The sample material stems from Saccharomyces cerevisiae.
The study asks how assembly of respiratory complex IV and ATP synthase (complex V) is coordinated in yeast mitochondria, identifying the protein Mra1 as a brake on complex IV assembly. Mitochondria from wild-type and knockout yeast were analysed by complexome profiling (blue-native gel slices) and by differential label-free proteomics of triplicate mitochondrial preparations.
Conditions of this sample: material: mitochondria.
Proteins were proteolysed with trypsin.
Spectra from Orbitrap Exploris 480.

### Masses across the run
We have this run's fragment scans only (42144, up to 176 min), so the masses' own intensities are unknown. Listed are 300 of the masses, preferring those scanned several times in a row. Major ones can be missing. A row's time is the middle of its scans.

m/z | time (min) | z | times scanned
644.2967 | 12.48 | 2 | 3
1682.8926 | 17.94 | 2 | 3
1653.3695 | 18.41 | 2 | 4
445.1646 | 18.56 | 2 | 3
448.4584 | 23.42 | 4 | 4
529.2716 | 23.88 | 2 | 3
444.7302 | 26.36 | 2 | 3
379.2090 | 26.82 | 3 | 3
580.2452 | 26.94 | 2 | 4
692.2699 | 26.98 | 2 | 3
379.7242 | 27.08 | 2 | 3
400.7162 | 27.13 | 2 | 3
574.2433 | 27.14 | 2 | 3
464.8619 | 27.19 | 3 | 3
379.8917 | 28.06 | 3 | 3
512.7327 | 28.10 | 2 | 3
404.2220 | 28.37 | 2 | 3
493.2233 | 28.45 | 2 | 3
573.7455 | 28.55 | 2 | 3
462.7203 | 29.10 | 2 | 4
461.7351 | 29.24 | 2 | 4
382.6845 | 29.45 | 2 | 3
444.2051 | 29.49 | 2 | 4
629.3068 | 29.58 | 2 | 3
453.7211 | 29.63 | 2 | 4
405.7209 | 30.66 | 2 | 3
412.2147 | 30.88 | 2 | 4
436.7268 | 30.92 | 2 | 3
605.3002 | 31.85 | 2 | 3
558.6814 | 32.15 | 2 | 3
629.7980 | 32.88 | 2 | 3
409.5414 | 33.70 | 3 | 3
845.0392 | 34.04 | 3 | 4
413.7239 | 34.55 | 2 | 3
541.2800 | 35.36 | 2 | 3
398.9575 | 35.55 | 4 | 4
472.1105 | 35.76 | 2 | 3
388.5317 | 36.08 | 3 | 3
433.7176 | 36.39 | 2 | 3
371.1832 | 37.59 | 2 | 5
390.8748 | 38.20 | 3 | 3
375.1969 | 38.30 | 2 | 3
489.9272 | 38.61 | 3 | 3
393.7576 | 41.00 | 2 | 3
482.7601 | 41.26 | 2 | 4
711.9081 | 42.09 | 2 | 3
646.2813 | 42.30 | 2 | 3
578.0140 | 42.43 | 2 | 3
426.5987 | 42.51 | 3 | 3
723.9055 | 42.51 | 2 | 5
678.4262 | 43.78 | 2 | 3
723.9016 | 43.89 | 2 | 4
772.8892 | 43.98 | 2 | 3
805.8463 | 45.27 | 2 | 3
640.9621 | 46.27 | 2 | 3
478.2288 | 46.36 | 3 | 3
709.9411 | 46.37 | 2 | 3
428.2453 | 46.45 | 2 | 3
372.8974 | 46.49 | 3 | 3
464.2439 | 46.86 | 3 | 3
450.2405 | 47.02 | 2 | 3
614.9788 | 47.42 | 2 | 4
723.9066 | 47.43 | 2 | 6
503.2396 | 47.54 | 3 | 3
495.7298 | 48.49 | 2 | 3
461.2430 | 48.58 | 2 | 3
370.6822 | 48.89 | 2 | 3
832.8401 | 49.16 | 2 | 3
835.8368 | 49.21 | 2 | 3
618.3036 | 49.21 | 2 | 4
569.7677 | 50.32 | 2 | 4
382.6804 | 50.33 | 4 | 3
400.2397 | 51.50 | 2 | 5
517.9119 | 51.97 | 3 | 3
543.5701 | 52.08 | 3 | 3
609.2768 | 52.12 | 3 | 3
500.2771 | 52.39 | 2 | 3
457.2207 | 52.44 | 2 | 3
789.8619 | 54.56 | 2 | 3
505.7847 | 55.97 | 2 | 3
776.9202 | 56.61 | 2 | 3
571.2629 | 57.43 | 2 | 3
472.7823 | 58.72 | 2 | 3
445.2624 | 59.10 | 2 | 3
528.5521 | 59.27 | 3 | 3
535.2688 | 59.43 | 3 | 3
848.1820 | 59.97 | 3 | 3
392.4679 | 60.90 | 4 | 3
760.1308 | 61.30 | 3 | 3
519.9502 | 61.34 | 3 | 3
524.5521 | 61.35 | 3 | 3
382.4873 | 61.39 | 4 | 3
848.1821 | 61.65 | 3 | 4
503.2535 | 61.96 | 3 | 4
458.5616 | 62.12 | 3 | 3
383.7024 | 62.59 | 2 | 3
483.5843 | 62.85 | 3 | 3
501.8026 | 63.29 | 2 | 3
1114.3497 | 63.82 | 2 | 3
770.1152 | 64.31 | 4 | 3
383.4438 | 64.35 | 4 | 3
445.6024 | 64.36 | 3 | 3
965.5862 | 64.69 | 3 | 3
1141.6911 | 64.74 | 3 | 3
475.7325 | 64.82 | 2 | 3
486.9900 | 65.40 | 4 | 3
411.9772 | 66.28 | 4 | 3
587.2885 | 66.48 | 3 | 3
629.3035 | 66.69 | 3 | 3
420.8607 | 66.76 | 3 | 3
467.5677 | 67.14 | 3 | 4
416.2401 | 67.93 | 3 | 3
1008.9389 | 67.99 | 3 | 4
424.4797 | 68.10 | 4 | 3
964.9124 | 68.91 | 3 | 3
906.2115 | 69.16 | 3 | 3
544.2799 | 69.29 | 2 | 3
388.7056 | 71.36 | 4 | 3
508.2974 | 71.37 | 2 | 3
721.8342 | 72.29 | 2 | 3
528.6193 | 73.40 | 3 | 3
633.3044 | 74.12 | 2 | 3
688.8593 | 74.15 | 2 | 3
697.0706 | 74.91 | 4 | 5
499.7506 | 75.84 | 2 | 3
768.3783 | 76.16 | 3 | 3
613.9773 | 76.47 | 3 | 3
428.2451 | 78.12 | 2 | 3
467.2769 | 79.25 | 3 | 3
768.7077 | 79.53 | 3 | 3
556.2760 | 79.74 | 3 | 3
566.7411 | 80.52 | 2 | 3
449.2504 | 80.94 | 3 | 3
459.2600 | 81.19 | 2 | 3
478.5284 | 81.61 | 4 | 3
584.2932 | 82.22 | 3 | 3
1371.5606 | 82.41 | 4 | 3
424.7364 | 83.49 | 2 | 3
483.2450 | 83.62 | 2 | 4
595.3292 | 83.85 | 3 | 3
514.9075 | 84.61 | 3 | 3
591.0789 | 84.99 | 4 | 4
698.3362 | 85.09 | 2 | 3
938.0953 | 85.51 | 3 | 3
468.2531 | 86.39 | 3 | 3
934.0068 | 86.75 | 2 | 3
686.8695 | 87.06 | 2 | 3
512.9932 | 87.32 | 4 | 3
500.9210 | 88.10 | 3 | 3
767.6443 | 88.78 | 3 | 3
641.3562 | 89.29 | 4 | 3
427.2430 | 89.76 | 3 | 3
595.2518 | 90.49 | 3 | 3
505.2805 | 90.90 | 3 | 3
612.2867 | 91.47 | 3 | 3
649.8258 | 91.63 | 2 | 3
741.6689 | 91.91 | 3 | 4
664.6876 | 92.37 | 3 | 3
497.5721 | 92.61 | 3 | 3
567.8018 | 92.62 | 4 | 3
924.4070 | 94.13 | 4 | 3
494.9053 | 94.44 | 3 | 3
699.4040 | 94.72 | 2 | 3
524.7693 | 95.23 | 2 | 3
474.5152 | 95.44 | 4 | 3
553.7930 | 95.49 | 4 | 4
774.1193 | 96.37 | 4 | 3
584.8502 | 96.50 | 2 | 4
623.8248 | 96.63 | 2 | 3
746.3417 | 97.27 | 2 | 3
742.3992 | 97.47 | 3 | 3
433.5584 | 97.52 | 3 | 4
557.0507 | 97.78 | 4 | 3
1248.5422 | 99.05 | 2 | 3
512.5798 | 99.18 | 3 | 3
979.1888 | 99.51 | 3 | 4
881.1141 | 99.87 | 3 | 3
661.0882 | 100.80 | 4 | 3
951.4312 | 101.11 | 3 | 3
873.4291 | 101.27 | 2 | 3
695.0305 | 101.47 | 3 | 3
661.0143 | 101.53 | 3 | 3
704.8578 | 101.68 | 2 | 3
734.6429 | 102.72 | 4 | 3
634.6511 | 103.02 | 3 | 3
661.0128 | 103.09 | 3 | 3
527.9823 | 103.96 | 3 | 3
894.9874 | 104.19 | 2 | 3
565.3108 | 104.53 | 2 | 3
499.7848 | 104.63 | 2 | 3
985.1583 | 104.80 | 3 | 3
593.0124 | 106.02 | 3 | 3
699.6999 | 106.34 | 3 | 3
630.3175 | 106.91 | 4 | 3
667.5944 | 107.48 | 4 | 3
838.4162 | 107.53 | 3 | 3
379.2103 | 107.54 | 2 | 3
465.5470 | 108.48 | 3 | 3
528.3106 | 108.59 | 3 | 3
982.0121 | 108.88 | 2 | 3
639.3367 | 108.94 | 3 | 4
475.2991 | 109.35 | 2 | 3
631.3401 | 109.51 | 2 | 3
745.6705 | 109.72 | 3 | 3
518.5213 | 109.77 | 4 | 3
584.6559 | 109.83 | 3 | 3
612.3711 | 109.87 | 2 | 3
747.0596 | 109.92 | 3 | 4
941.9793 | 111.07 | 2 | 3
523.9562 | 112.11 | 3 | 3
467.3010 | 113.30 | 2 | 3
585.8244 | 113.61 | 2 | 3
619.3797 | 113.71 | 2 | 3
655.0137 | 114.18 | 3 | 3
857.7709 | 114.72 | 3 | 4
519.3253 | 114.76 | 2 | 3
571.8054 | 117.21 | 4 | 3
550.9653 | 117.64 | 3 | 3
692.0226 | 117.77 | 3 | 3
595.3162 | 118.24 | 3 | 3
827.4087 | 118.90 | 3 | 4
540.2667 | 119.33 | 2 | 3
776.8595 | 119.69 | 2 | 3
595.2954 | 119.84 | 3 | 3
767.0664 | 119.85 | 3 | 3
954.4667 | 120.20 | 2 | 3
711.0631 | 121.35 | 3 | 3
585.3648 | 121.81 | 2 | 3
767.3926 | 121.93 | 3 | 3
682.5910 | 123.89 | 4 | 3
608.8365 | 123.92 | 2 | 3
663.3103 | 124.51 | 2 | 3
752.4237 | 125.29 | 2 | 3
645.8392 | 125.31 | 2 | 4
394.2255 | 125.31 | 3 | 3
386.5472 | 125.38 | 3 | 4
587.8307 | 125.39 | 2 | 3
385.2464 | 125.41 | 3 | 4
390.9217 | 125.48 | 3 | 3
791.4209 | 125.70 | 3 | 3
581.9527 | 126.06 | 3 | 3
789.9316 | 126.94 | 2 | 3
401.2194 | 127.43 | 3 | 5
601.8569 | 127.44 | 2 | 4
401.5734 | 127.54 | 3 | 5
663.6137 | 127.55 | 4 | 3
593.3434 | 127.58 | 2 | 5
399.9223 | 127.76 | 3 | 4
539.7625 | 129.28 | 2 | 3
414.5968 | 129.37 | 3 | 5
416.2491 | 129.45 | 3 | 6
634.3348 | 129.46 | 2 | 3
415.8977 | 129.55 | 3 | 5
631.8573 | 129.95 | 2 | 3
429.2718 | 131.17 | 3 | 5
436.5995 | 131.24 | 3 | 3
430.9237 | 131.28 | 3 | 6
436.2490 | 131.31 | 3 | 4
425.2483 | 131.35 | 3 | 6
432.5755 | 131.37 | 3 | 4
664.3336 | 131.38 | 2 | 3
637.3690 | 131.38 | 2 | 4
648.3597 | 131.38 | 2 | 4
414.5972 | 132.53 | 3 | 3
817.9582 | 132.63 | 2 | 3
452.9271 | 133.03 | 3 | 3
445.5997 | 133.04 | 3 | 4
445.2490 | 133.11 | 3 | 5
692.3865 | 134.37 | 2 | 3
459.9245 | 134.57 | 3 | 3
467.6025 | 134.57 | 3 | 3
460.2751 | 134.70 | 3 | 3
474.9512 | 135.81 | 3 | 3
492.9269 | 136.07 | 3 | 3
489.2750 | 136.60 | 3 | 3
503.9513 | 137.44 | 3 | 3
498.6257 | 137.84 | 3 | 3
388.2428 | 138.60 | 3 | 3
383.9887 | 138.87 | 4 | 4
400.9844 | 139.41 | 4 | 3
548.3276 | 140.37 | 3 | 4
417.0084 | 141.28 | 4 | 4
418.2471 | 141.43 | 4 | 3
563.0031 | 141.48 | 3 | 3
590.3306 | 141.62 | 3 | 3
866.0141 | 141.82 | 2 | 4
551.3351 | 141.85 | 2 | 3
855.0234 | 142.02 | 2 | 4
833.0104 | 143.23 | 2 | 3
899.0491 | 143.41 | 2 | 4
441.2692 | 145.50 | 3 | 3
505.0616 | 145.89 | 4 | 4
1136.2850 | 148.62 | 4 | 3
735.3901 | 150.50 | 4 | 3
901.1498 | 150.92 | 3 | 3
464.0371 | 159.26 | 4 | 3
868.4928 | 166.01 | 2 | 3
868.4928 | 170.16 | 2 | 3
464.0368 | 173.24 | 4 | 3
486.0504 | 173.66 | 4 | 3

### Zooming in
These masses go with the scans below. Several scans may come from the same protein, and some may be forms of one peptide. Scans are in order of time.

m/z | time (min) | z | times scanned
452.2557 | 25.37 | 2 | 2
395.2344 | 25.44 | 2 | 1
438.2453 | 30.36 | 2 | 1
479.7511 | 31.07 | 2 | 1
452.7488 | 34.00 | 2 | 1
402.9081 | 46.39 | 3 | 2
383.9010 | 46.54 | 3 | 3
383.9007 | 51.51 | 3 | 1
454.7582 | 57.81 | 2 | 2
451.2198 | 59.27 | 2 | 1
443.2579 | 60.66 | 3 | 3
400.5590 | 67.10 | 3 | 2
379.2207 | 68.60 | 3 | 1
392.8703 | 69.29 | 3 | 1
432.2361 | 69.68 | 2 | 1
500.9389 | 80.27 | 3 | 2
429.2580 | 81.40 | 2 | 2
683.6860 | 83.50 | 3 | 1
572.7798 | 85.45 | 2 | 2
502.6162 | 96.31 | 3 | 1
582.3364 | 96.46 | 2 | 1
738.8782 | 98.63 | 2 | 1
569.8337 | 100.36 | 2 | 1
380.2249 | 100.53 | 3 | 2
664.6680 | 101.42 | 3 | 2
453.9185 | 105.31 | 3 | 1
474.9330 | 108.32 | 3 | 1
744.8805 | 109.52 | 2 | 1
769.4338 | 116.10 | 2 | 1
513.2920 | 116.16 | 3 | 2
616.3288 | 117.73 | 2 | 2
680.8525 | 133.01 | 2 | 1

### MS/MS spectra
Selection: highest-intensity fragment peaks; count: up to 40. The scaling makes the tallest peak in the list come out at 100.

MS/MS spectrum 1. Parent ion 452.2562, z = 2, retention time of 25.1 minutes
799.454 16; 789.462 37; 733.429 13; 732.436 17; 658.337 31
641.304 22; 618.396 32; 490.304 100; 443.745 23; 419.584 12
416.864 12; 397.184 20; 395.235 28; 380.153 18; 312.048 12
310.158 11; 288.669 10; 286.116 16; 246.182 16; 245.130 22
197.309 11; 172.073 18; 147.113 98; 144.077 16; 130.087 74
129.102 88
Labelled peaks: y1 (147.113) | y2 (246.182) | y4 (490.304) | y5 (618.396) | y6 (732.436) | y7 (789.462) | y7^2+ (395.235) | b2 (172.073) | b3 (286.116) | b6 (658.337) | y1-H2O (129.102) | y1-NH3 (130.087) | b4-NH3 (397.184) | b6-NH3 (641.304) | a2 (144.077) | p-NH3^2+ (443.745) | int PF (245.130)
Assignment: NGNKPFVK
P(correct): 0.99

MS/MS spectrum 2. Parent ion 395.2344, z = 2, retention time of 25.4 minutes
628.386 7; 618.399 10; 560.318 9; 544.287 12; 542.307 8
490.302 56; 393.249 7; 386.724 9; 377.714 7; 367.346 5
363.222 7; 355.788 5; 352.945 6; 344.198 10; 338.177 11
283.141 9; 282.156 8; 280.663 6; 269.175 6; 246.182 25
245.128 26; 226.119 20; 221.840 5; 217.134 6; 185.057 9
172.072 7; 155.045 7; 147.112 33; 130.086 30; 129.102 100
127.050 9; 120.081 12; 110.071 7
Relative to scan 1, the neutral mass is about 114.04 Da lighter. Recurring here: that scan's y1, y2, y4 and y5. Moved by the same mass: scan 1's b3 to 172.072 (b2 here), b6 to 544.287 (b5 here).
Labelled peaks: y1 (147.112) | y2 (246.182) | y3 (393.249) | y4 (490.302) | y5 (618.399) | b2 (172.072) | b5 (544.287) | y1-H2O (129.102) | y1-NH3 (130.086) | b2-NH3 (155.045) | b3-H2O (282.156) | b3-NH3 (283.141) | p-NH3^2+ (386.724) | int PF-CO (217.134) | int PF (245.128) | int PFV (344.198) | F immonium (120.081)
Assignment: GNKPFVK
P(correct): 0.99

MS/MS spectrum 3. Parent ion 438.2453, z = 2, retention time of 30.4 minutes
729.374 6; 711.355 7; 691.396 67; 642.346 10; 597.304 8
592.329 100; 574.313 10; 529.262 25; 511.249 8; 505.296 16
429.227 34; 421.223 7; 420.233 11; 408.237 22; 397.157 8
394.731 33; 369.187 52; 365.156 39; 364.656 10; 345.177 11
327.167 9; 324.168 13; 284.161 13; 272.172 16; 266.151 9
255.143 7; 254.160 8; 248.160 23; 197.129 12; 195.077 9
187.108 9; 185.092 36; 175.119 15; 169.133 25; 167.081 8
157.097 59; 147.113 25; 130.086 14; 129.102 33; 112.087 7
Labelled peaks: y1 (147.113) | y2 (248.160) | y5 (505.296) | y6 (592.329) | y7 (691.396) | y8^2+ (394.731) | b2 (185.092) | b3 (284.161) | b6 (529.262) | b8 (729.374) | y1-H2O (129.102) | y1-NH3 (130.086) | y6-H2O (574.313) | b2-H2O (167.081) | b3-H2O (266.151) | b6-H2O (511.249) | a2 (157.097) | int PV-CO (169.133) | int VS (187.108) | int PV (197.129) | int VSGT (345.177)
Assignment: SPVSGTVTK
P(correct): 0.99

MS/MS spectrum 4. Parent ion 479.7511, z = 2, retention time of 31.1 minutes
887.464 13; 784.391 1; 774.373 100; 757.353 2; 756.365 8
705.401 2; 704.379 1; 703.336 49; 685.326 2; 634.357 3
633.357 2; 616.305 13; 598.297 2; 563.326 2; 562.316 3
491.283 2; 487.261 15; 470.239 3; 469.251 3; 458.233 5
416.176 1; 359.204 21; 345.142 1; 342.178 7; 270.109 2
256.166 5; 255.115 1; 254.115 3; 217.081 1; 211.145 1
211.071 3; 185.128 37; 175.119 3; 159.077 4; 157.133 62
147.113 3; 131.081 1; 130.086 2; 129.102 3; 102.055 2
Labelled peaks: y1 (175.119) | y3 (359.204) | y4 (487.261) | y5 (616.305) | y6 (703.336) | y7 (774.373) | y8 (887.464) | b2 (185.128) | b3 (256.166) | b8 (784.391) | y3-NH3 (342.178) | y4-H2O (469.251) | y4-NH3 (470.239) | y5-H2O (598.297) | y6-H2O (685.326) | y7-H2O (756.365) | y7-NH3 (757.353) | a2 (157.133) | int AS-CO (131.081) | int AS (159.077) | int SE (217.081) | int SEQ (345.142) | int ASEQ (416.176) | E immonium (102.055)
Assignment: ALASEQPSR
P(correct): 0.99

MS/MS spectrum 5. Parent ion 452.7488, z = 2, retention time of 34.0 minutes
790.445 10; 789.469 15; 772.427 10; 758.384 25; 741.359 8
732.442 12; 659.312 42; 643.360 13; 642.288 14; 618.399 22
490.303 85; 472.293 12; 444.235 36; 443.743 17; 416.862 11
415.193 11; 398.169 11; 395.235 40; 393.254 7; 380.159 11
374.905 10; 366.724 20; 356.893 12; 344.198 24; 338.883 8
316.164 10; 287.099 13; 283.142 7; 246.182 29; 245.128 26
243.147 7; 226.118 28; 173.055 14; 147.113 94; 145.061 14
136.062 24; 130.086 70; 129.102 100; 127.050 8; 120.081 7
Against scan 1, the neutral mass is about 0.99 Da heavier. The peaks in common include that scan's y1, y2, y4, y5, y6, y7 and y7^2+. Moved by the same mass: that scan's b2 to 173.055, b3 to 287.099, b6 to 659.312.
Labelled peaks: y1 (147.113) | y2 (246.182) | y3 (393.254) | y4 (490.303) | y5 (618.399) | y6 (732.442) | y6^2+ (366.724) | y7 (789.469) | y7^2+ (395.235) | b2 (173.055) | b3 (287.099) | b4 (415.193) | b6 (659.312) | b7 (758.384) | y1-H2O (129.102) | y1-NH3 (130.086) | y4-H2O (472.293) | b4-NH3 (398.169) | b6-NH3 (642.288) | b7-NH3 (741.359) | a2 (145.061) | p-H2O^2+ (443.743) | p-NH3^2+ (444.235) | int NK (243.147) | int PF (245.128) | int PFV (344.198) | F immonium (120.081)
Assignment: N(deam)GNKPFVK
P(correct): 0.99

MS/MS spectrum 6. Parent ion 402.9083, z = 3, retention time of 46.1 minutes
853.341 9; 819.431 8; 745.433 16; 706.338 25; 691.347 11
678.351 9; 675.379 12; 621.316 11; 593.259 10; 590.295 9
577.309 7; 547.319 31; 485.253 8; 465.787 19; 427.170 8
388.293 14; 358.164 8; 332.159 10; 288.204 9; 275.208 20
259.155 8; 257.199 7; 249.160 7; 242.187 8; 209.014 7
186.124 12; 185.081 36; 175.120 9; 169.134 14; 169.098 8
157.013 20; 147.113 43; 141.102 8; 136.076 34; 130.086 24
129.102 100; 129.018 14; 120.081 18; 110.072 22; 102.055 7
Labelled peaks: y1 (147.113) | y2 (275.208) | y3 (388.293) | y6 (745.433) | y7^2+ (465.787) | y8^2+ (547.319) | b4 (577.309) | b5 (706.338) | b6 (819.431) | y1-H2O (129.102) | y1-NH3 (130.086) | y2-H2O (257.199) | a2 (249.160) | a5 (678.351) | int DEI (358.164) | int YK(cam)DE (593.259) | E immonium (102.055) | Y immonium (136.076)
Assignment: LYK(cam)DEIIKK
P(correct): 0.75

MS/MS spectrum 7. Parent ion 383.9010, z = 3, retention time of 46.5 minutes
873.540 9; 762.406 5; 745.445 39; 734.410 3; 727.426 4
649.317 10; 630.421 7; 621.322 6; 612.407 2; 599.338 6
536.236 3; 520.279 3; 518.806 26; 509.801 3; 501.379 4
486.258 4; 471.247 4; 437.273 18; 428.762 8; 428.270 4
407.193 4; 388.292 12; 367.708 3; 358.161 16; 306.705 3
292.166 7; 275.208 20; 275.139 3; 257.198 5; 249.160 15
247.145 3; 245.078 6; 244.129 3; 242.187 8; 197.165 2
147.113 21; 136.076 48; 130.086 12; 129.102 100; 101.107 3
Labelled peaks: y1 (147.113) | y2 (275.208) | y3 (388.292) | y4 (501.379) | y5 (630.421) | y6 (745.445) | y7 (873.540) | y7^2+ (437.273) | y8^2+ (518.806) | b4 (520.279) | b5 (649.317) | b6 (762.406) | y1-H2O (129.102) | y1-NH3 (130.086) | y2-H2O (257.198) | y5-H2O (612.407) | y5-H2O^2+ (306.705) | y7-H2O^2+ (428.270) | y7-NH3^2+ (428.762) | y8-H2O^2+ (509.801) | a2 (249.160) | a5 (621.322) | a6 (734.410) | int IK (242.187) | int KD (244.129) | int DE (245.078) | int YK (292.166) | int DEI (358.161) | int YKD (407.193) | int DEII (471.247) | int KDEI (486.258) | int YKDE (536.236) | K immonium (101.107) | Y immonium (136.076)
Assignment: LYKDEIIKK
P(correct): 0.99

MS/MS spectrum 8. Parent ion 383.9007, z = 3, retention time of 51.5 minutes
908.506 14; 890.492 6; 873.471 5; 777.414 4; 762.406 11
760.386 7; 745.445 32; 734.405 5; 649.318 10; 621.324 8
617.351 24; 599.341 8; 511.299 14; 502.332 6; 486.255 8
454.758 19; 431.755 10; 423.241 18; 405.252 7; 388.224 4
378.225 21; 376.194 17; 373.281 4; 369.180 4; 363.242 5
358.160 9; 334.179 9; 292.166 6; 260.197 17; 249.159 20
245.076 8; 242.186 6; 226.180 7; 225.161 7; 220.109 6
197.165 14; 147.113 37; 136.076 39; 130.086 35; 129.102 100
Labelled peaks: y1 (147.113) | y2 (260.197) | y3 (373.281) | y5 (617.351) | y6 (745.445) | y7 (908.506) | y7^2+ (454.758) | y8^2+ (511.299) | b2 (242.186) | b3 (405.252) | b6 (777.414) | b7 (890.492) | y1-H2O (129.102) | y1-NH3 (130.086) | y5-H2O (599.341) | b2-NH3 (225.161) | b3-NH3 (388.224) | b6-NH3 (760.386) | b7-NH3 (873.471) | p-NH3^3+ (378.225) | int DE (245.076) | int YK (292.166) | int DEI (358.160) | int KDEI (486.255) | Y immonium (136.076)
Assignment: KLYKDEIIK
P(correct): 0.99

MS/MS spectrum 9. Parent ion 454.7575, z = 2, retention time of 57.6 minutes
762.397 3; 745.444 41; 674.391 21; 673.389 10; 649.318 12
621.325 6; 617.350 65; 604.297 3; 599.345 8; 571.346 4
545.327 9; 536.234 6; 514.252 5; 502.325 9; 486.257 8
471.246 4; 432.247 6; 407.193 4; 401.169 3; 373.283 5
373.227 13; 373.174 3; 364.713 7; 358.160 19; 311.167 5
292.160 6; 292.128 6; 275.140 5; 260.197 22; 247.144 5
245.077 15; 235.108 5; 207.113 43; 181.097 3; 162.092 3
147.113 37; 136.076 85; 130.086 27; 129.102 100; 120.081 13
Compared with scan 8, this peptide measures about 241.18 Da lighter. Shared peaks include that scan's y1, y2, y3, y5 and y6. Shifted by that mass: scan 8's b6 to 536.234 (b4 here), b7 to 649.318 (b5 here).
Labelled peaks: y1 (147.113) | y2 (260.197) | y3 (373.283) | y4 (502.325) | y5 (617.350) | y6 (745.444) | y6^2+ (373.227) | b3 (407.193) | b4 (536.234) | b5 (649.318) | b6 (762.397) | y1-H2O (129.102) | y1-NH3 (130.086) | y5-H2O (599.345) | y6-NH3^2+ (364.713) | b2-NH3 (275.140) | a5 (621.325) | int DE (245.077) | int DEI (358.160) | int KDE (373.174) | int DEII (471.246) | int KDEI (486.257) | Y immonium (136.076)
Assignment: YKDEIIK
P(correct): 0.99

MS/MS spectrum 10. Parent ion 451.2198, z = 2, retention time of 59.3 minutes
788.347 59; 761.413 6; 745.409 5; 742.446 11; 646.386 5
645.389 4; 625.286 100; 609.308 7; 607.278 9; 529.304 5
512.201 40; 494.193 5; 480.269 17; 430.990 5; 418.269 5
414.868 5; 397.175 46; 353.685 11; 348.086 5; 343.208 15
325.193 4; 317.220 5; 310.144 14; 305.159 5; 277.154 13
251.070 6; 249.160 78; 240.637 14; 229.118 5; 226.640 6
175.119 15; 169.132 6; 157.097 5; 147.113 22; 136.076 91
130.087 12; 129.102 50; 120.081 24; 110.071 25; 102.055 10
Labelled peaks: y1 (147.113) | y2 (310.144) | y3 (397.175) | y4 (512.201) | y5 (625.286) | y6 (788.347) | b2 (277.154) | y1-H2O (129.102) | y1-NH3 (130.087) | y4-H2O (494.193) | y5-H2O (607.278) | a2 (249.160) | int LD (229.118) | int SM(diox) (251.070) | Y immonium (136.076)
Assignment: LYLDSM(diox)K
P(correct): 0.90

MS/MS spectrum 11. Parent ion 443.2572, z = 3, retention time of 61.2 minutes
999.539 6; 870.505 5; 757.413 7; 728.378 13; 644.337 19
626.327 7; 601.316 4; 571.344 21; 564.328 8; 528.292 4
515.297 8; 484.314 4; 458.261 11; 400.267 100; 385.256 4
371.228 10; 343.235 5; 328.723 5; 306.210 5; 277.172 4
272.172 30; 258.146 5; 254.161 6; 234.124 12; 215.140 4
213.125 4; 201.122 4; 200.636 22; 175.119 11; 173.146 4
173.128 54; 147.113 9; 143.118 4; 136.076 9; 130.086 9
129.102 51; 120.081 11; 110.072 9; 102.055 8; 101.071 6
Labelled peaks: y1 (147.113) | y3 (400.267) | y3^2+ (200.636) | y4 (515.297) | y4^2+ (258.146) | y5 (644.337) | y6 (757.413) | y7 (870.505) | y8 (999.539) | y9^2+ (564.328) | b2 (201.122) | b4 (458.261) | b5 (571.344) | y1-H2O (129.102) | y1-NH3 (130.086) | y5-H2O (626.327) | b5-H2O^2+ (277.172) | a2 (173.128) | int PR (254.161) | int KEL (371.228) | int KELI (484.314) | E immonium (102.055)
Assignment: TVKELIEDPRK
P(correct): 0.99

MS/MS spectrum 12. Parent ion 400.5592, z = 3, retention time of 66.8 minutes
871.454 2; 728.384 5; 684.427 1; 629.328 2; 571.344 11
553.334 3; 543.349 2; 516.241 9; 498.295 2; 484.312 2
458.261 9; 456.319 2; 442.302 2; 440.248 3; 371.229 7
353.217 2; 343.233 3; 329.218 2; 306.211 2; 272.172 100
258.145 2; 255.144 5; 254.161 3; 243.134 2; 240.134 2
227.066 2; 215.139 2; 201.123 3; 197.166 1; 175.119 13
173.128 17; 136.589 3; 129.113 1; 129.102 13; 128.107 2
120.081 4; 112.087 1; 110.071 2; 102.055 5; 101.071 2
Relative to scan 11, this peptide measures about 128.09 Da lighter. The peaks in common include that scan's b2, b4 and b5. Moved by the same mass, divided by the ion's charge: scan 11's y3 to 272.172 (y2 here), y3^2+ to 136.589 (y2^2+ here), y5 to 516.241 (y4 here), y6 to 629.328 (y5 here), y8 to 871.454 (y7 here).
Labelled peaks: y1 (175.119) | y2 (272.172) | y2^2+ (136.589) | y4 (516.241) | y5 (629.328) | y7 (871.454) | b2 (201.123) | b3 (329.218) | b4 (458.261) | b5 (571.344) | b6 (684.427) | y2-H2O (254.161) | y2-NH3 (255.144) | b4-H2O (440.248) | b5-H2O (553.334) | a2 (173.128) | a5 (543.349) | int EL-CO (215.139) | int KE-H2O (240.134) | int EL (243.134) | int KE (258.145) | int KEL-H2O (353.217) | int KEL (371.229) | int KELI (484.312) | E immonium (102.055) | R-NH3 immonium (112.087) | R immonium (129.113)
Assignment: TVKELIEDPR
P(correct): 0.99

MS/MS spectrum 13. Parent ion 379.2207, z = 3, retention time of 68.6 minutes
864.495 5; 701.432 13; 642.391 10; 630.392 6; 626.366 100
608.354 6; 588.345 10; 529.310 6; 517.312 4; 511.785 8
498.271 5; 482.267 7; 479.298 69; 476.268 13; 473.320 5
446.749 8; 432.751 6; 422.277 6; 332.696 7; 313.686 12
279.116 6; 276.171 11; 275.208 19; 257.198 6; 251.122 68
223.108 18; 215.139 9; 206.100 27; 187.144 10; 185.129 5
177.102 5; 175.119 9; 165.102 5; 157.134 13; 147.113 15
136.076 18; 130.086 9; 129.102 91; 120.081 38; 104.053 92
Labelled peaks: y1 (175.119) | y4 (588.345) | y5 (701.432) | y6 (864.495) | y6^2+ (432.751) | y7^2+ (476.268) | y8^2+ (511.785) | b2 (185.129) | a2 (157.134) | Y immonium (136.076)
Assignment: LASYLEK(cam)VR
P(correct): 0.35

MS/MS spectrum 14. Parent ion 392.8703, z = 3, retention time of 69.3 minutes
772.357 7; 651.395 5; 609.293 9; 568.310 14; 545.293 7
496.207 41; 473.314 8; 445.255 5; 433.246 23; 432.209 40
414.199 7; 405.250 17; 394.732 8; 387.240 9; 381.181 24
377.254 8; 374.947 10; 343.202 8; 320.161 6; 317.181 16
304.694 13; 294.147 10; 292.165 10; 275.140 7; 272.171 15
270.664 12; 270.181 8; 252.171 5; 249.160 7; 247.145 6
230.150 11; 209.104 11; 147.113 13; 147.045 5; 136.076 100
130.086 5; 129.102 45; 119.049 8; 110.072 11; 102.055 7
Labelled peaks: y1 (147.113) | y2 (294.147) | y3 (381.181) | y4 (496.207) | y5 (609.293) | y6 (772.357) | b2 (292.165) | b3 (405.250) | b4 (568.310) | y1-H2O (129.102) | y1-NH3 (130.086) | y2-CH4SO (230.150) | y3-CH4SO (317.181) | y4-CH4SO (432.209) | y5-CH4SO (545.293) | b2-NH3 (275.140) | b3-H2O (387.240) | a3 (377.254) | Y immonium (136.076)
Assignment: YKLYLDSM(ox)K
P(correct): 0.99

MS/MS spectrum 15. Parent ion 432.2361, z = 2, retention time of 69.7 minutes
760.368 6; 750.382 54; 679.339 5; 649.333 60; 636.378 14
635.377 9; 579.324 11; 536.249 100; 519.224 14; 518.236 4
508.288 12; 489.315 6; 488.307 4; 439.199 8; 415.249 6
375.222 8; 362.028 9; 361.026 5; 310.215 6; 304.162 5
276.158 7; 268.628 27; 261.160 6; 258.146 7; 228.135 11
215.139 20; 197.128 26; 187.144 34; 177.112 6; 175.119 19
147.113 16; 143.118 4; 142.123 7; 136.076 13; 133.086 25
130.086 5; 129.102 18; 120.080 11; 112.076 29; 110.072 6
Labelled peaks: y1 (175.119) | y3 (439.199) | y4 (536.249) | y4^2+ (268.628) | y5 (649.333) | y6 (750.382) | b2 (215.139) | y4-H2O (518.236) | y4-NH3 (519.224) | b2-H2O (197.128) | b3-H2O (310.215) | a2 (187.144)
Assignment: ITLPTM(diox)R
P(correct): 0.90

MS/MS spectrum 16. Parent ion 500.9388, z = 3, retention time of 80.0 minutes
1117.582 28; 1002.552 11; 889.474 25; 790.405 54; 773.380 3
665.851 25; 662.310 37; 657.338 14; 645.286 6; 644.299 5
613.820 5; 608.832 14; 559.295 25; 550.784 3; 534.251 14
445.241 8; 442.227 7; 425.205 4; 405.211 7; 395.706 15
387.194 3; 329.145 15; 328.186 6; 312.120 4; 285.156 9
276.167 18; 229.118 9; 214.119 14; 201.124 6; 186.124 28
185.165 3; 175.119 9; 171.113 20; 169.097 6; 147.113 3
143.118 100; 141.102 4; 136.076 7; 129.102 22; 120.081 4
Labelled peaks: y1 (175.119) | y2 (276.167) | y3 (405.211) | y4 (534.251) | y5 (662.310) | y6 (790.405) | y6^2+ (395.706) | y7 (889.474) | y7^2+ (445.241) | y8 (1002.552) | y9 (1117.582) | y9^2+ (559.295) | y10^2+ (608.832) | y11^2+ (665.851) | b2 (171.113) | b3 (285.156) | y5-H2O (644.299) | y5-NH3 (645.286) | y6-NH3 (773.380) | y9-NH3^2+ (550.784) | y11-NH3^2+ (657.338) | a2 (143.118) | int NV-CO (186.124) | int DL-CO (201.124) | int NV (214.119) | int DL (229.118) | int VDL (328.186) | int NVD (329.145) | int LNVD (442.227)
Assignment: GLNVDLVKQEETR
P(correct): 0.99

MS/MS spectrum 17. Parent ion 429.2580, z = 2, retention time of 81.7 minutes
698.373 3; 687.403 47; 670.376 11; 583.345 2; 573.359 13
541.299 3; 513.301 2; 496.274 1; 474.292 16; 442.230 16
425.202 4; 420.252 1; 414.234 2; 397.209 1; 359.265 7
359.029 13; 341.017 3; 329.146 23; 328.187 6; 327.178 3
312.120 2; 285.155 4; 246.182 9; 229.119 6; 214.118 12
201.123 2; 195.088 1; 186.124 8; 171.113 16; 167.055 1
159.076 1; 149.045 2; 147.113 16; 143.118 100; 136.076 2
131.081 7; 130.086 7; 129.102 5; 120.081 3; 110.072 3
Against scan 16, this peptide measures about 643.29 Da lighter. Recurring here: scan 16's b2 and b3. Shifted by that mass: that scan's y6 to 147.113 (y1 here), y7 to 246.182 (y2 here), y8 to 359.265 (y3 here), y9 to 474.292 (y4 here).
Labelled peaks: y1 (147.113) | y2 (246.182) | y3 (359.265) | y4 (474.292) | y5 (573.359) | y6 (687.403) | b2 (171.113) | b3 (285.155) | y1-H2O (129.102) | y1-NH3 (130.086) | y6-NH3 (670.376) | a2 (143.118) | p-H2O^2+ (420.252) | int NV-CO (186.124) | int DL-CO (201.123) | int NV (214.118) | int DL (229.119) | int VDL (328.187) | int NVD (329.146) | int LNVD (442.230)
Assignment: GLNVDLVK
P(correct): 0.99

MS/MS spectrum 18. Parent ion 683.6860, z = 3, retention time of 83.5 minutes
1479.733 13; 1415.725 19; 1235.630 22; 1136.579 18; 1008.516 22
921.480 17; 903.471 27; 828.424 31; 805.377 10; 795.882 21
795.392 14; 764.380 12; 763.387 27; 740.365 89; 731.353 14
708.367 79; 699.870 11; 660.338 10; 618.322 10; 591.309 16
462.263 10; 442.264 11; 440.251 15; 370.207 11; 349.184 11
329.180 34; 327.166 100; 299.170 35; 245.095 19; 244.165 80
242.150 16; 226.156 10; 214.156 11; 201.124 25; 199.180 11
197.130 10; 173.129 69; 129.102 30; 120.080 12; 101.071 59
Labelled peaks: y3 (349.184) | y4 (462.263) | y5 (591.309) | y7 (921.480) | y8 (1008.516) | y9 (1136.579) | y10 (1235.630) | y10^2+ (618.322) | y12 (1479.733) | y12^2+ (740.365) | b2 (201.124) | b3 (329.180) | b4 (442.264) | y7-H2O (903.471) | y12-CH4SO (1415.725) | y12-CH4SO^2+ (708.367) | y12-H2O^2+ (731.353) | y13-H2O^2+ (795.392) | y13-NH3^2+ (795.882) | a2 (173.129) | int LQ-CO (214.156) | int LQ (242.150) | int PM(ox) (245.095) | int QLQ (370.207) | Q immonium (101.071)
Assignment: SLQLQPM(ox)VQSW(ox)KEISSR
P(correct): 0.70

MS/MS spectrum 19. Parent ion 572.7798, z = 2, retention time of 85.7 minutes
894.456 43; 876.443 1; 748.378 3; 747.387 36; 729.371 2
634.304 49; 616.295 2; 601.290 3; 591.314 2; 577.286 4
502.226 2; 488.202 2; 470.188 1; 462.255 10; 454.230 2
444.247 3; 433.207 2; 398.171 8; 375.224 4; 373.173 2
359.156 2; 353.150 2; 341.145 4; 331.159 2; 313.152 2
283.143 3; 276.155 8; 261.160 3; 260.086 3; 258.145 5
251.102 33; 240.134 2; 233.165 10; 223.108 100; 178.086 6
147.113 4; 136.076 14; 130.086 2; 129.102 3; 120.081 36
Labelled peaks: y1 (147.113) | y2 (276.155) | y3 (375.224) | y4 (462.255) | y5 (577.286) | y6 (634.304) | y7 (747.387) | y8 (894.456) | b2 (251.102) | b3 (398.171) | y1-H2O (129.102) | y1-NH3 (130.086) | y2-H2O (258.145) | y4-H2O (444.247) | y6-H2O (616.295) | y7-H2O (729.371) | y8-H2O (876.443) | a2 (223.108) | int FL-CO (233.165) | int GDS (260.086) | int FL (261.160) | int GDSV (359.156) | int LGDS (373.173) | int FLGD (433.207) | F immonium (120.081) | Y immonium (136.076)
Assignment: SYFLGDSVEK
P(correct): 0.99

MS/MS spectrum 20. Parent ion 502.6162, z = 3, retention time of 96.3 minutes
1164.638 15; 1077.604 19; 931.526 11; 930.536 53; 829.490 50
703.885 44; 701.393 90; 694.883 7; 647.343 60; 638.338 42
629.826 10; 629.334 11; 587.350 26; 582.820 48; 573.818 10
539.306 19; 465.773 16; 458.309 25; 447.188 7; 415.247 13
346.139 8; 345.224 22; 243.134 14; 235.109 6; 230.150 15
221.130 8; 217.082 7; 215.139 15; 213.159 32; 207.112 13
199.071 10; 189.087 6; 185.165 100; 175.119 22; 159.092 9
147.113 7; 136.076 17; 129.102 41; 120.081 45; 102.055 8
Labelled peaks: y1 (175.119) | y3 (345.224) | y4 (458.309) | y5 (587.350) | y6 (701.393) | y7 (829.490) | y7^2+ (415.247) | y8 (930.536) | y8^2+ (465.773) | y9 (1077.604) | y9^2+ (539.306) | y10 (1164.638) | y10^2+ (582.820) | y11^2+ (647.343) | y12^2+ (703.885) | b2 (213.159) | y10-H2O^2+ (573.818) | y11-H2O^2+ (638.338) | y12-H2O^2+ (694.883) | a2 (185.165) | int ES-CO (189.087) | int ES-H2O (199.071) | int SF-CO (207.112) | int LE-CO (215.139) | int ES (217.082) | int TK (230.150) | int SF (235.109) | int LE (243.134) | E immonium (102.055) | F immonium (120.081)
Assignment: VLESFTKNELGIR
P(correct): 0.99

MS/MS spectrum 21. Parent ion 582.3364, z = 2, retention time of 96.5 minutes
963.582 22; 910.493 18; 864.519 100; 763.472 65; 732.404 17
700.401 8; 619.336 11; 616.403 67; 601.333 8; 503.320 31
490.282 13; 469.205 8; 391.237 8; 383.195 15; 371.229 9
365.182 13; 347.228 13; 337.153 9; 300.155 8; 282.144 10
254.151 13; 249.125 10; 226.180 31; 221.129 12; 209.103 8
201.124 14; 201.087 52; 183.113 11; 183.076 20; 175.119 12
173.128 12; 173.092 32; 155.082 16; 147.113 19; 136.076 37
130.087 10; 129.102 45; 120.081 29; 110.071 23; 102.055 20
Labelled peaks: y1 (147.113) | y3 (347.228) | y4 (503.320) | y5 (616.403) | y6 (763.472) | y7 (864.519) | y8 (963.582) | b2 (201.087) | b3 (300.155) | y1-H2O (129.102) | y1-NH3 (130.087) | b2-H2O (183.076) | b3-H2O (282.144) | b4-H2O (383.195) | a1 (102.055) | a2 (173.092) | int VT-CO (173.128) | int VT-H2O (183.113) | int VT (201.124) | int TF-CO (221.129) | int TF (249.125) | int LK(fo)T (371.229) | F immonium (120.081)
Assignment: EAVTFLK(fo)TVK
P(correct): 0.90

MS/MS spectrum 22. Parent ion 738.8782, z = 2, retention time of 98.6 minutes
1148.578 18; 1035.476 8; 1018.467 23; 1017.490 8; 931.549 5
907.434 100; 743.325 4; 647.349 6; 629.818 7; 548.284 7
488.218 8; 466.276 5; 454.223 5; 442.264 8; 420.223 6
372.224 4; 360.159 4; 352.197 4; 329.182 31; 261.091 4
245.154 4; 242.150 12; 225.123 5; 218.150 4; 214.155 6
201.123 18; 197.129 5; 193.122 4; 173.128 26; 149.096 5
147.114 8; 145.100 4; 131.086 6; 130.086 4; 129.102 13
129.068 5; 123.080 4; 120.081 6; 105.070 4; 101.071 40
Labelled peaks: y1 (147.114) | y3 (420.223) | y4 (548.284) | y5 (647.349) | y7 (907.434) | y7^2+ (454.223) | y8 (1035.476) | y9 (1148.578) | b2 (201.123) | b3 (329.182) | b4 (442.264) | y1-H2O (129.102) | y1-NH3 (130.086) | y8-H2O (1017.490) | y8-NH3 (1018.467) | y10-H2O^2+ (629.818) | a2 (173.128) | int LQ-CO (214.155) | int LQ (242.150) | int PM(diox) (261.091) | int PM(diox)V (360.159) | int QPM(diox)V (488.218) | Q immonium (101.071)
Assignment: SLQLQPM(diox)VQSWK
P(correct): 0.90

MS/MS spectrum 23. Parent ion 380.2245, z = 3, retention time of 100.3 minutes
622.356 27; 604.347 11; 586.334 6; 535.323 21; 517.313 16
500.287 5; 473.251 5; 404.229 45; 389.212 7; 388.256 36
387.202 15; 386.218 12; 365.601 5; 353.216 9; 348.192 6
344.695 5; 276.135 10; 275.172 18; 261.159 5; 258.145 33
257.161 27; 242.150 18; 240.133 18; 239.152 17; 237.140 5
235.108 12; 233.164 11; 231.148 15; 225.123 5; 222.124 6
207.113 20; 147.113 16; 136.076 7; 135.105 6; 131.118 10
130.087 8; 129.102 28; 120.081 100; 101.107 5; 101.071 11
Labelled peaks: y1 (147.113) | y2 (275.172) | y3 (388.256) | y4 (535.323) | y5 (622.356) | b2 (257.161) | b3 (404.229) | b4 (517.313) | b5 (604.347) | y1-H2O (129.102) | y1-NH3 (130.087) | y2-NH3 (258.145) | b2-H2O (239.152) | b2-NH3 (240.133) | b2-H2O^2+ (120.081) | b3-H2O (386.218) | b3-NH3 (387.202) | b4-NH3 (500.287) | b5-H2O (586.334) | a1 (101.107) | int SF-CO (207.113) | int FL-CO (233.164) | int SF (235.108) | int LQ (242.150) | int FL (261.159) | int QF (276.135) | int FLS (348.192) | Q immonium (101.071)
Assignment: KQFLSFLQK
P(correct): 0.99

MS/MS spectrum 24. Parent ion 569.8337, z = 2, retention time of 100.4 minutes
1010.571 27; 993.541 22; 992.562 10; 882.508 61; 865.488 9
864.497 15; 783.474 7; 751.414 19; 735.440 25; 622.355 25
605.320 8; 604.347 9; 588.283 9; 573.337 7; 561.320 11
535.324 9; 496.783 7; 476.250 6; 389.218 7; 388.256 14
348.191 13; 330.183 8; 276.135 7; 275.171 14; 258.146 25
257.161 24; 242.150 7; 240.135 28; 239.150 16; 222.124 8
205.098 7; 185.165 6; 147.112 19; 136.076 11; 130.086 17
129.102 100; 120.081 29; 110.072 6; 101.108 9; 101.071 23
Same neutral mass as scan 23, in a different charge state and at about the same time. The peaks in common include that scan's b2, b5, y1, y2, y3, y4 and y5.
Labelled peaks: y1 (147.112) | y2 (275.171) | y3 (388.256) | y4 (535.324) | y5 (622.355) | y6 (735.440) | y7 (882.508) | y8 (1010.571) | b2 (257.161) | b5 (604.347) | b6 (751.414) | b7 (864.497) | b8 (992.562) | b8^2+ (496.783) | y1-H2O (129.102) | y1-NH3 (130.086) | y2-NH3 (258.146) | y7-NH3 (865.488) | y8-NH3 (993.541) | b2-H2O (239.150) | b2-NH3 (240.135) | a1 (101.108) | p-NH3^2+ (561.320) | int LQ (242.150) | int QF (276.135) | int FLS-H2O (330.183) | int FLS (348.191) | int QFL (389.218) | int QFLS (476.250) | Q immonium (101.071) | F immonium (120.081)
Assignment: KQFLSFLQK
P(correct): 0.99

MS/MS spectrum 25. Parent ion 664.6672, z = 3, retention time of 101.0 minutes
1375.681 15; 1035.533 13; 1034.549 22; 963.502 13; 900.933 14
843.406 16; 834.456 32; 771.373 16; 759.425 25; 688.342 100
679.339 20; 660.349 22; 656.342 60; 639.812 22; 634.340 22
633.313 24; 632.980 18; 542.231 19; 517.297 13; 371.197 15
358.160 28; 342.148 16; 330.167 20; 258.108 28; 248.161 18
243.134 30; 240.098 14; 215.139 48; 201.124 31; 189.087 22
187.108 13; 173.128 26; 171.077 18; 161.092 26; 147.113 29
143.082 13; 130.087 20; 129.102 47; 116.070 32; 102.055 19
Labelled peaks: y1 (147.113) | y6 (634.340) | y8 (834.456) | y9 (963.502) | y12^2+ (639.812) | y13 (1375.681) | y13^2+ (688.342) | b2 (189.087) | y1-H2O (129.102) | y1-NH3 (130.087) | y13-CH4SO^2+ (656.342) | y13-H2O^2+ (679.339) | b2-H2O (171.077) | b3-H2O (258.108) | b4-H2O (371.197) | a2 (161.092) | int SI-CO (173.128) | int SI (201.124) | int LT (215.139) | int IE (243.134) | int SIE (330.167) | int PPM(ox) (342.148) | int PPM(ox)AE (542.231) | E immonium (102.055)
Assignment: STSIEVPPM(ox)AESLTEGSLK
P(correct): 0.90

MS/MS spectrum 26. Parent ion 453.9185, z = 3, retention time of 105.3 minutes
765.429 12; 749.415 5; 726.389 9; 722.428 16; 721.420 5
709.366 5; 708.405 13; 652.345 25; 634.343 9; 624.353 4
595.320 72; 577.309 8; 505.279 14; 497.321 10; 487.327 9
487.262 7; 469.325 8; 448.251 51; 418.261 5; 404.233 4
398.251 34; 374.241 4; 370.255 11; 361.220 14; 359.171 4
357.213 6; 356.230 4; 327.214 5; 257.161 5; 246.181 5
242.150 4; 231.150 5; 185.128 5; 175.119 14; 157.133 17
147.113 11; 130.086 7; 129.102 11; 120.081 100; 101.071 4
Labelled peaks: y1 (175.119) | y3 (361.220) | y4 (448.251) | y5 (595.320) | y6 (708.405) | b3 (404.233) | b4 (505.279) | b5 (652.345) | b6 (765.429) | y2-NH3 (257.161) | y5-H2O (577.309) | b4-H2O (487.262) | a5 (624.353) | Q immonium (101.071) | F immonium (120.081)
Assignment: KFQTFIFSSVR
P(correct): 0.99
Likely interfering peptide: RGLAVNDFLQVK (3+, m/z 453.93): y1 (147.113) | y2 (246.181) | b3 (327.214) | y3 (374.241) | b4 (398.251) | y4 (487.327) | b5 (497.321) | b7 (726.389) | y6 (749.415)

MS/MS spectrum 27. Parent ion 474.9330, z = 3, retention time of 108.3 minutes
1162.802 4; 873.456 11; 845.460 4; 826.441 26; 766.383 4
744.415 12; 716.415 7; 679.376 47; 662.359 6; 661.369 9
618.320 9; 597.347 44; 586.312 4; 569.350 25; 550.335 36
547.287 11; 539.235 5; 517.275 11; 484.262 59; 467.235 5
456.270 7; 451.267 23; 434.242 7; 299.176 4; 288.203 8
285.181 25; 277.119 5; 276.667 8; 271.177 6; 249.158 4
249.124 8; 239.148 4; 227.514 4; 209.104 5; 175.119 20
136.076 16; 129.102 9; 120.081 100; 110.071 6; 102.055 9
Labelled peaks: y1 (175.119) | y2 (288.203) | y3 (451.267) | y4 (550.335) | y5 (679.376) | y6 (826.441) | y10^2+ (662.359) | b4 (484.262) | b5 (597.347) | b5^2+ (299.176) | b6 (744.415) | b7 (873.456) | y2-NH3 (271.177) | y3-NH3 (434.242) | y5-H2O (661.369) | b2-NH3 (239.148) | b2-NH3^2+ (120.081) | b4-NH3 (467.235) | a4 (456.270) | a5 (569.350) | a6 (716.415) | a7 (845.460) | int FE-CO (249.124) | int FE (277.119) | E immonium (102.055) | Y immonium (136.076)
Assignment: VRNNLFEVYLR
P(correct): 0.99

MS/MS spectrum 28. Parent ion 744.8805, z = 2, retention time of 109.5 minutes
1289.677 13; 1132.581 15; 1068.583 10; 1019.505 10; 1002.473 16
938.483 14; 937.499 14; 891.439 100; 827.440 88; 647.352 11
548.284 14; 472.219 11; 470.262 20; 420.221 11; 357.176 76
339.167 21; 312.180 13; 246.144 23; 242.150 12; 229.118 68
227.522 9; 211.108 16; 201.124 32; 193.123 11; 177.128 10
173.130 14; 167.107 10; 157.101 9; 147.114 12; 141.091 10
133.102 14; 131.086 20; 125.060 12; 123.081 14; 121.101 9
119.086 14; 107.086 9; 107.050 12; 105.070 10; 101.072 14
Against scan 22, the neutral mass is about 12.00 Da heavier. The peaks in common include that scan's y1, y3, y4 and y5.
Labelled peaks: y1 (147.114) | y3 (420.221) | y4 (548.284) | y5 (647.352) | y7 (891.439) | y8 (1019.505) | y9 (1132.581) | b2 (229.118) | b3 (357.176) | b4 (470.262) | y7-CH4SO (827.440) | y8-NH3 (1002.473) | y9-CH4SO (1068.583) | b2-H2O (211.108) | b3-H2O (339.167) | a2 (201.124) | int LQ (242.150) | int QPM(ox)V (472.219) | Q immonium (101.072)
Assignment: (fo)-SLQLQPM(ox)VQSWK
P(correct): 0.85

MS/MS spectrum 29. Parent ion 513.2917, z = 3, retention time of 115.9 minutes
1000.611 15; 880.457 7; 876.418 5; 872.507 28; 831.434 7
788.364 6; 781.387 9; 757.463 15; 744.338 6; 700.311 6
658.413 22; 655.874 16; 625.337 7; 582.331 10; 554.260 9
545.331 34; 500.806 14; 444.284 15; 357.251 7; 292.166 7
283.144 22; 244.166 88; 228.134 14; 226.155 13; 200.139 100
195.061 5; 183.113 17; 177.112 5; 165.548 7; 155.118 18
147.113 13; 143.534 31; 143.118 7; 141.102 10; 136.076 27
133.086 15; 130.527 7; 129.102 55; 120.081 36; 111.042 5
Labelled peaks: y1 (147.113) | y2 (244.166) | y3 (357.251) | y4 (444.284) | y5 (545.331) | y6 (658.413) | y8 (872.507) | y9 (1000.611) | y9^2+ (500.806) | y10^2+ (582.331) | y11^2+ (655.874) | b2 (228.134) | b6 (781.387) | b7 (880.457) | y1-H2O (129.102) | y2-H2O (226.155) | a2 (200.139) | int YK (292.166) | int FYKD (554.260) | F immonium (120.081) | Y immonium (136.076)
Assignment: NIFYKDVLTSLPK
P(correct): 0.99

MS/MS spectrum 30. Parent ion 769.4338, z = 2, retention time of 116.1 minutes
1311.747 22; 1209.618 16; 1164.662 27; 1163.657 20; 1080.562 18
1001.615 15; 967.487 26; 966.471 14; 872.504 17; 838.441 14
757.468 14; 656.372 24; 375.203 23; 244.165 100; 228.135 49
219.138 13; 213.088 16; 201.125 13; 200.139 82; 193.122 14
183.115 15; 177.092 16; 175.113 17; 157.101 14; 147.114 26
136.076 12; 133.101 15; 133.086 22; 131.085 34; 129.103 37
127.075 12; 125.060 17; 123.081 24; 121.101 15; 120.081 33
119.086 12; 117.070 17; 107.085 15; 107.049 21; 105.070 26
The same neutral mass as scan 29, in a different charge state and at about the same time. Recurring here: that scan's b2, y1, y2 and y8.
Labelled peaks: y1 (147.114) | y2 (244.165) | y7 (757.468) | y8 (872.504) | y10 (1163.657) | b2 (228.135) | b3 (375.203) | y1-H2O (129.103) | a2 (200.139) | int SL (201.125) | F immonium (120.081) | Y immonium (136.076) | y10 isotope (1164.662)
Assignment: NIFYKDVLTSLPK
P(correct): 0.99

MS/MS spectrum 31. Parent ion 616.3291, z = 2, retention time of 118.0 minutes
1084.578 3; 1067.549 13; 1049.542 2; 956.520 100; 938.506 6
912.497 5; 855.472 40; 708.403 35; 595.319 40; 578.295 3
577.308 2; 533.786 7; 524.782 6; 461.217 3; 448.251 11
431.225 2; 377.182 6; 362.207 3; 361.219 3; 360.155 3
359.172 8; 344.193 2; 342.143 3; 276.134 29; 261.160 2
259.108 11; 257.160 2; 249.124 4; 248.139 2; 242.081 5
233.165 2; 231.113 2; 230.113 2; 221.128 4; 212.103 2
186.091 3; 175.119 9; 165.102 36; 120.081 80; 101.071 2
Compared with scan 26, this peptide measures about 128.09 Da lighter. The peaks in common include that scan's y1, y3, y4, y5 and y6. Moved by the same mass: scan 26's b3 to 276.134 (b2 here), b4 to 377.182 (b3 here).
Labelled peaks: y1 (175.119) | y3 (361.219) | y4 (448.251) | y5 (595.319) | y6 (708.403) | y7 (855.472) | y8 (956.520) | y9 (1084.578) | b2 (276.134) | b3 (377.182) | y2-NH3 (257.160) | y3-NH3 (344.193) | y4-NH3 (431.225) | y5-H2O (577.308) | y5-NH3 (578.295) | y8-H2O (938.506) | y9-NH3 (1067.549) | y9-H2O^2+ (533.786) | b2-NH3 (259.108) | b3-H2O (359.172) | b3-NH3 (360.155) | a2 (248.139) | int QT-H2O (212.103) | int TF-CO (221.128) | int QT (230.113) | int TF-H2O (231.113) | int FI-CO (233.165) | int TF (249.124) | int FI (261.160) | int TFI (362.207) | Q immonium (101.071) | F immonium (120.081)
Assignment: FQTFIFSSVR
P(correct): 0.99

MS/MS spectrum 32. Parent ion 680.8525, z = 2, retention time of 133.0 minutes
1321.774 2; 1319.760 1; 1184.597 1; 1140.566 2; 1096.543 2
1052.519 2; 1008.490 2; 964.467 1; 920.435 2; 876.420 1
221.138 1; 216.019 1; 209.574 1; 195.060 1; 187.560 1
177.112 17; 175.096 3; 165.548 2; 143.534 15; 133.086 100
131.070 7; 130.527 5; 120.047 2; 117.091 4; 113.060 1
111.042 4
Labelled peaks: nothing assigned
Assignment: unknown

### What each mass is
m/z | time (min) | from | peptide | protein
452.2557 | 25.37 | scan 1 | NGNKPFVK | MRX9
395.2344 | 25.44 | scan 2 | GNKPFVK | MRX9
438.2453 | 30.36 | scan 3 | SPVSGTVTK | KGD2
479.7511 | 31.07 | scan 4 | ALASEQPSR | MRPL11
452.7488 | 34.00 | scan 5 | N(deam)GNKPFVK | MRX9
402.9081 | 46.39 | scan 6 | LYK(cam)DEIIKK (uncertain) | KGD2, if the peptide is right
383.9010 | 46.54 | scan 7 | LYKDEIIKK | KGD2
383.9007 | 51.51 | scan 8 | KLYKDEIIK | KGD2
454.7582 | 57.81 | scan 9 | YKDEIIK | KGD2
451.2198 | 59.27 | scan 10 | LYLDSM(diox)K | MRX9
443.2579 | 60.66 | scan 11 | TVKELIEDPRK | KGD2
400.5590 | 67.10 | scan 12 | TVKELIEDPR | KGD2
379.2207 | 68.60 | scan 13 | LASYLEK(cam)VR (only a guess) | -
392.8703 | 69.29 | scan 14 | YKLYLDSM(ox)K | MRX9
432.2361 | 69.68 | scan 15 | ITLPTM(diox)R | MRX9
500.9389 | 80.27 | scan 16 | GLNVDLVKQEETR | MRX9
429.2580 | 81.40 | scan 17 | GLNVDLVK | MRX9
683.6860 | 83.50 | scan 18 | SLQLQPM(ox)VQSW(ox)KEISSR (uncertain) | MRX9, if the peptide is right
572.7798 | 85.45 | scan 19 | SYFLGDSVEK | MRX9
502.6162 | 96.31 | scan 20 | VLESFTKNELGIR | MRX9
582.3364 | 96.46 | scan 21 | EAVTFLK(fo)TVK | KGD2
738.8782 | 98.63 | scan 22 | SLQLQPM(diox)VQSWK | MRX9
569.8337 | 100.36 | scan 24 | KQFLSFLQK | MRX9
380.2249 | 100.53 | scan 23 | KQFLSFLQK | MRX9
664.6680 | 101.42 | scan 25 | STSIEVPPM(ox)AESLTEGSLK | KGD2
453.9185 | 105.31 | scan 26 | KFQTFIFSSVR | MRX9
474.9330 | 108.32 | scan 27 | VRNNLFEVYLR | MRPL11
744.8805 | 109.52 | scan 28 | (fo)-SLQLQPM(ox)VQSWK | MRX9
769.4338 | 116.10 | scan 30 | NIFYKDVLTSLPK | MRX9
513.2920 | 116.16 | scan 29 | NIFYKDVLTSLPK | MRX9
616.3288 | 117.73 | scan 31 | FQTFIFSSVR | MRX9
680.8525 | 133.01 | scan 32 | not assigned | -

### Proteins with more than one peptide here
- Scans 1, 2, 5, 10, 14, 15, 16, 17, 19, 20, 22, 23, 24, 26, 28, 29, 30 and 31: 14 peptides of MIOREX complex component 9 (MRX9, Q07349). These scans cover residues 117-124, 178-190, 195-213, 228-249, 251-273 and 294-313 of its 420 residues. Scan 18 may belong here too.
- Scans 3, 7, 8, 9, 11, 12, 21 and 25: 8 peptides of Dihydrolipoyllysine-residue succinyltransferase component of 2-oxoglutarate dehydrogenase complex, mitochondrial (KGD2, P19262). These scans cover residues 73-91, 121-129, 277-286 and 442-459 of its 463 residues. Scan 6 may belong here too.
- Scans 4 and 27: 2 peptides of Large ribosomal subunit protein uL10m (MRPL11, P36521). These scans cover residues 32-40 and 97-107 of its 249 residues.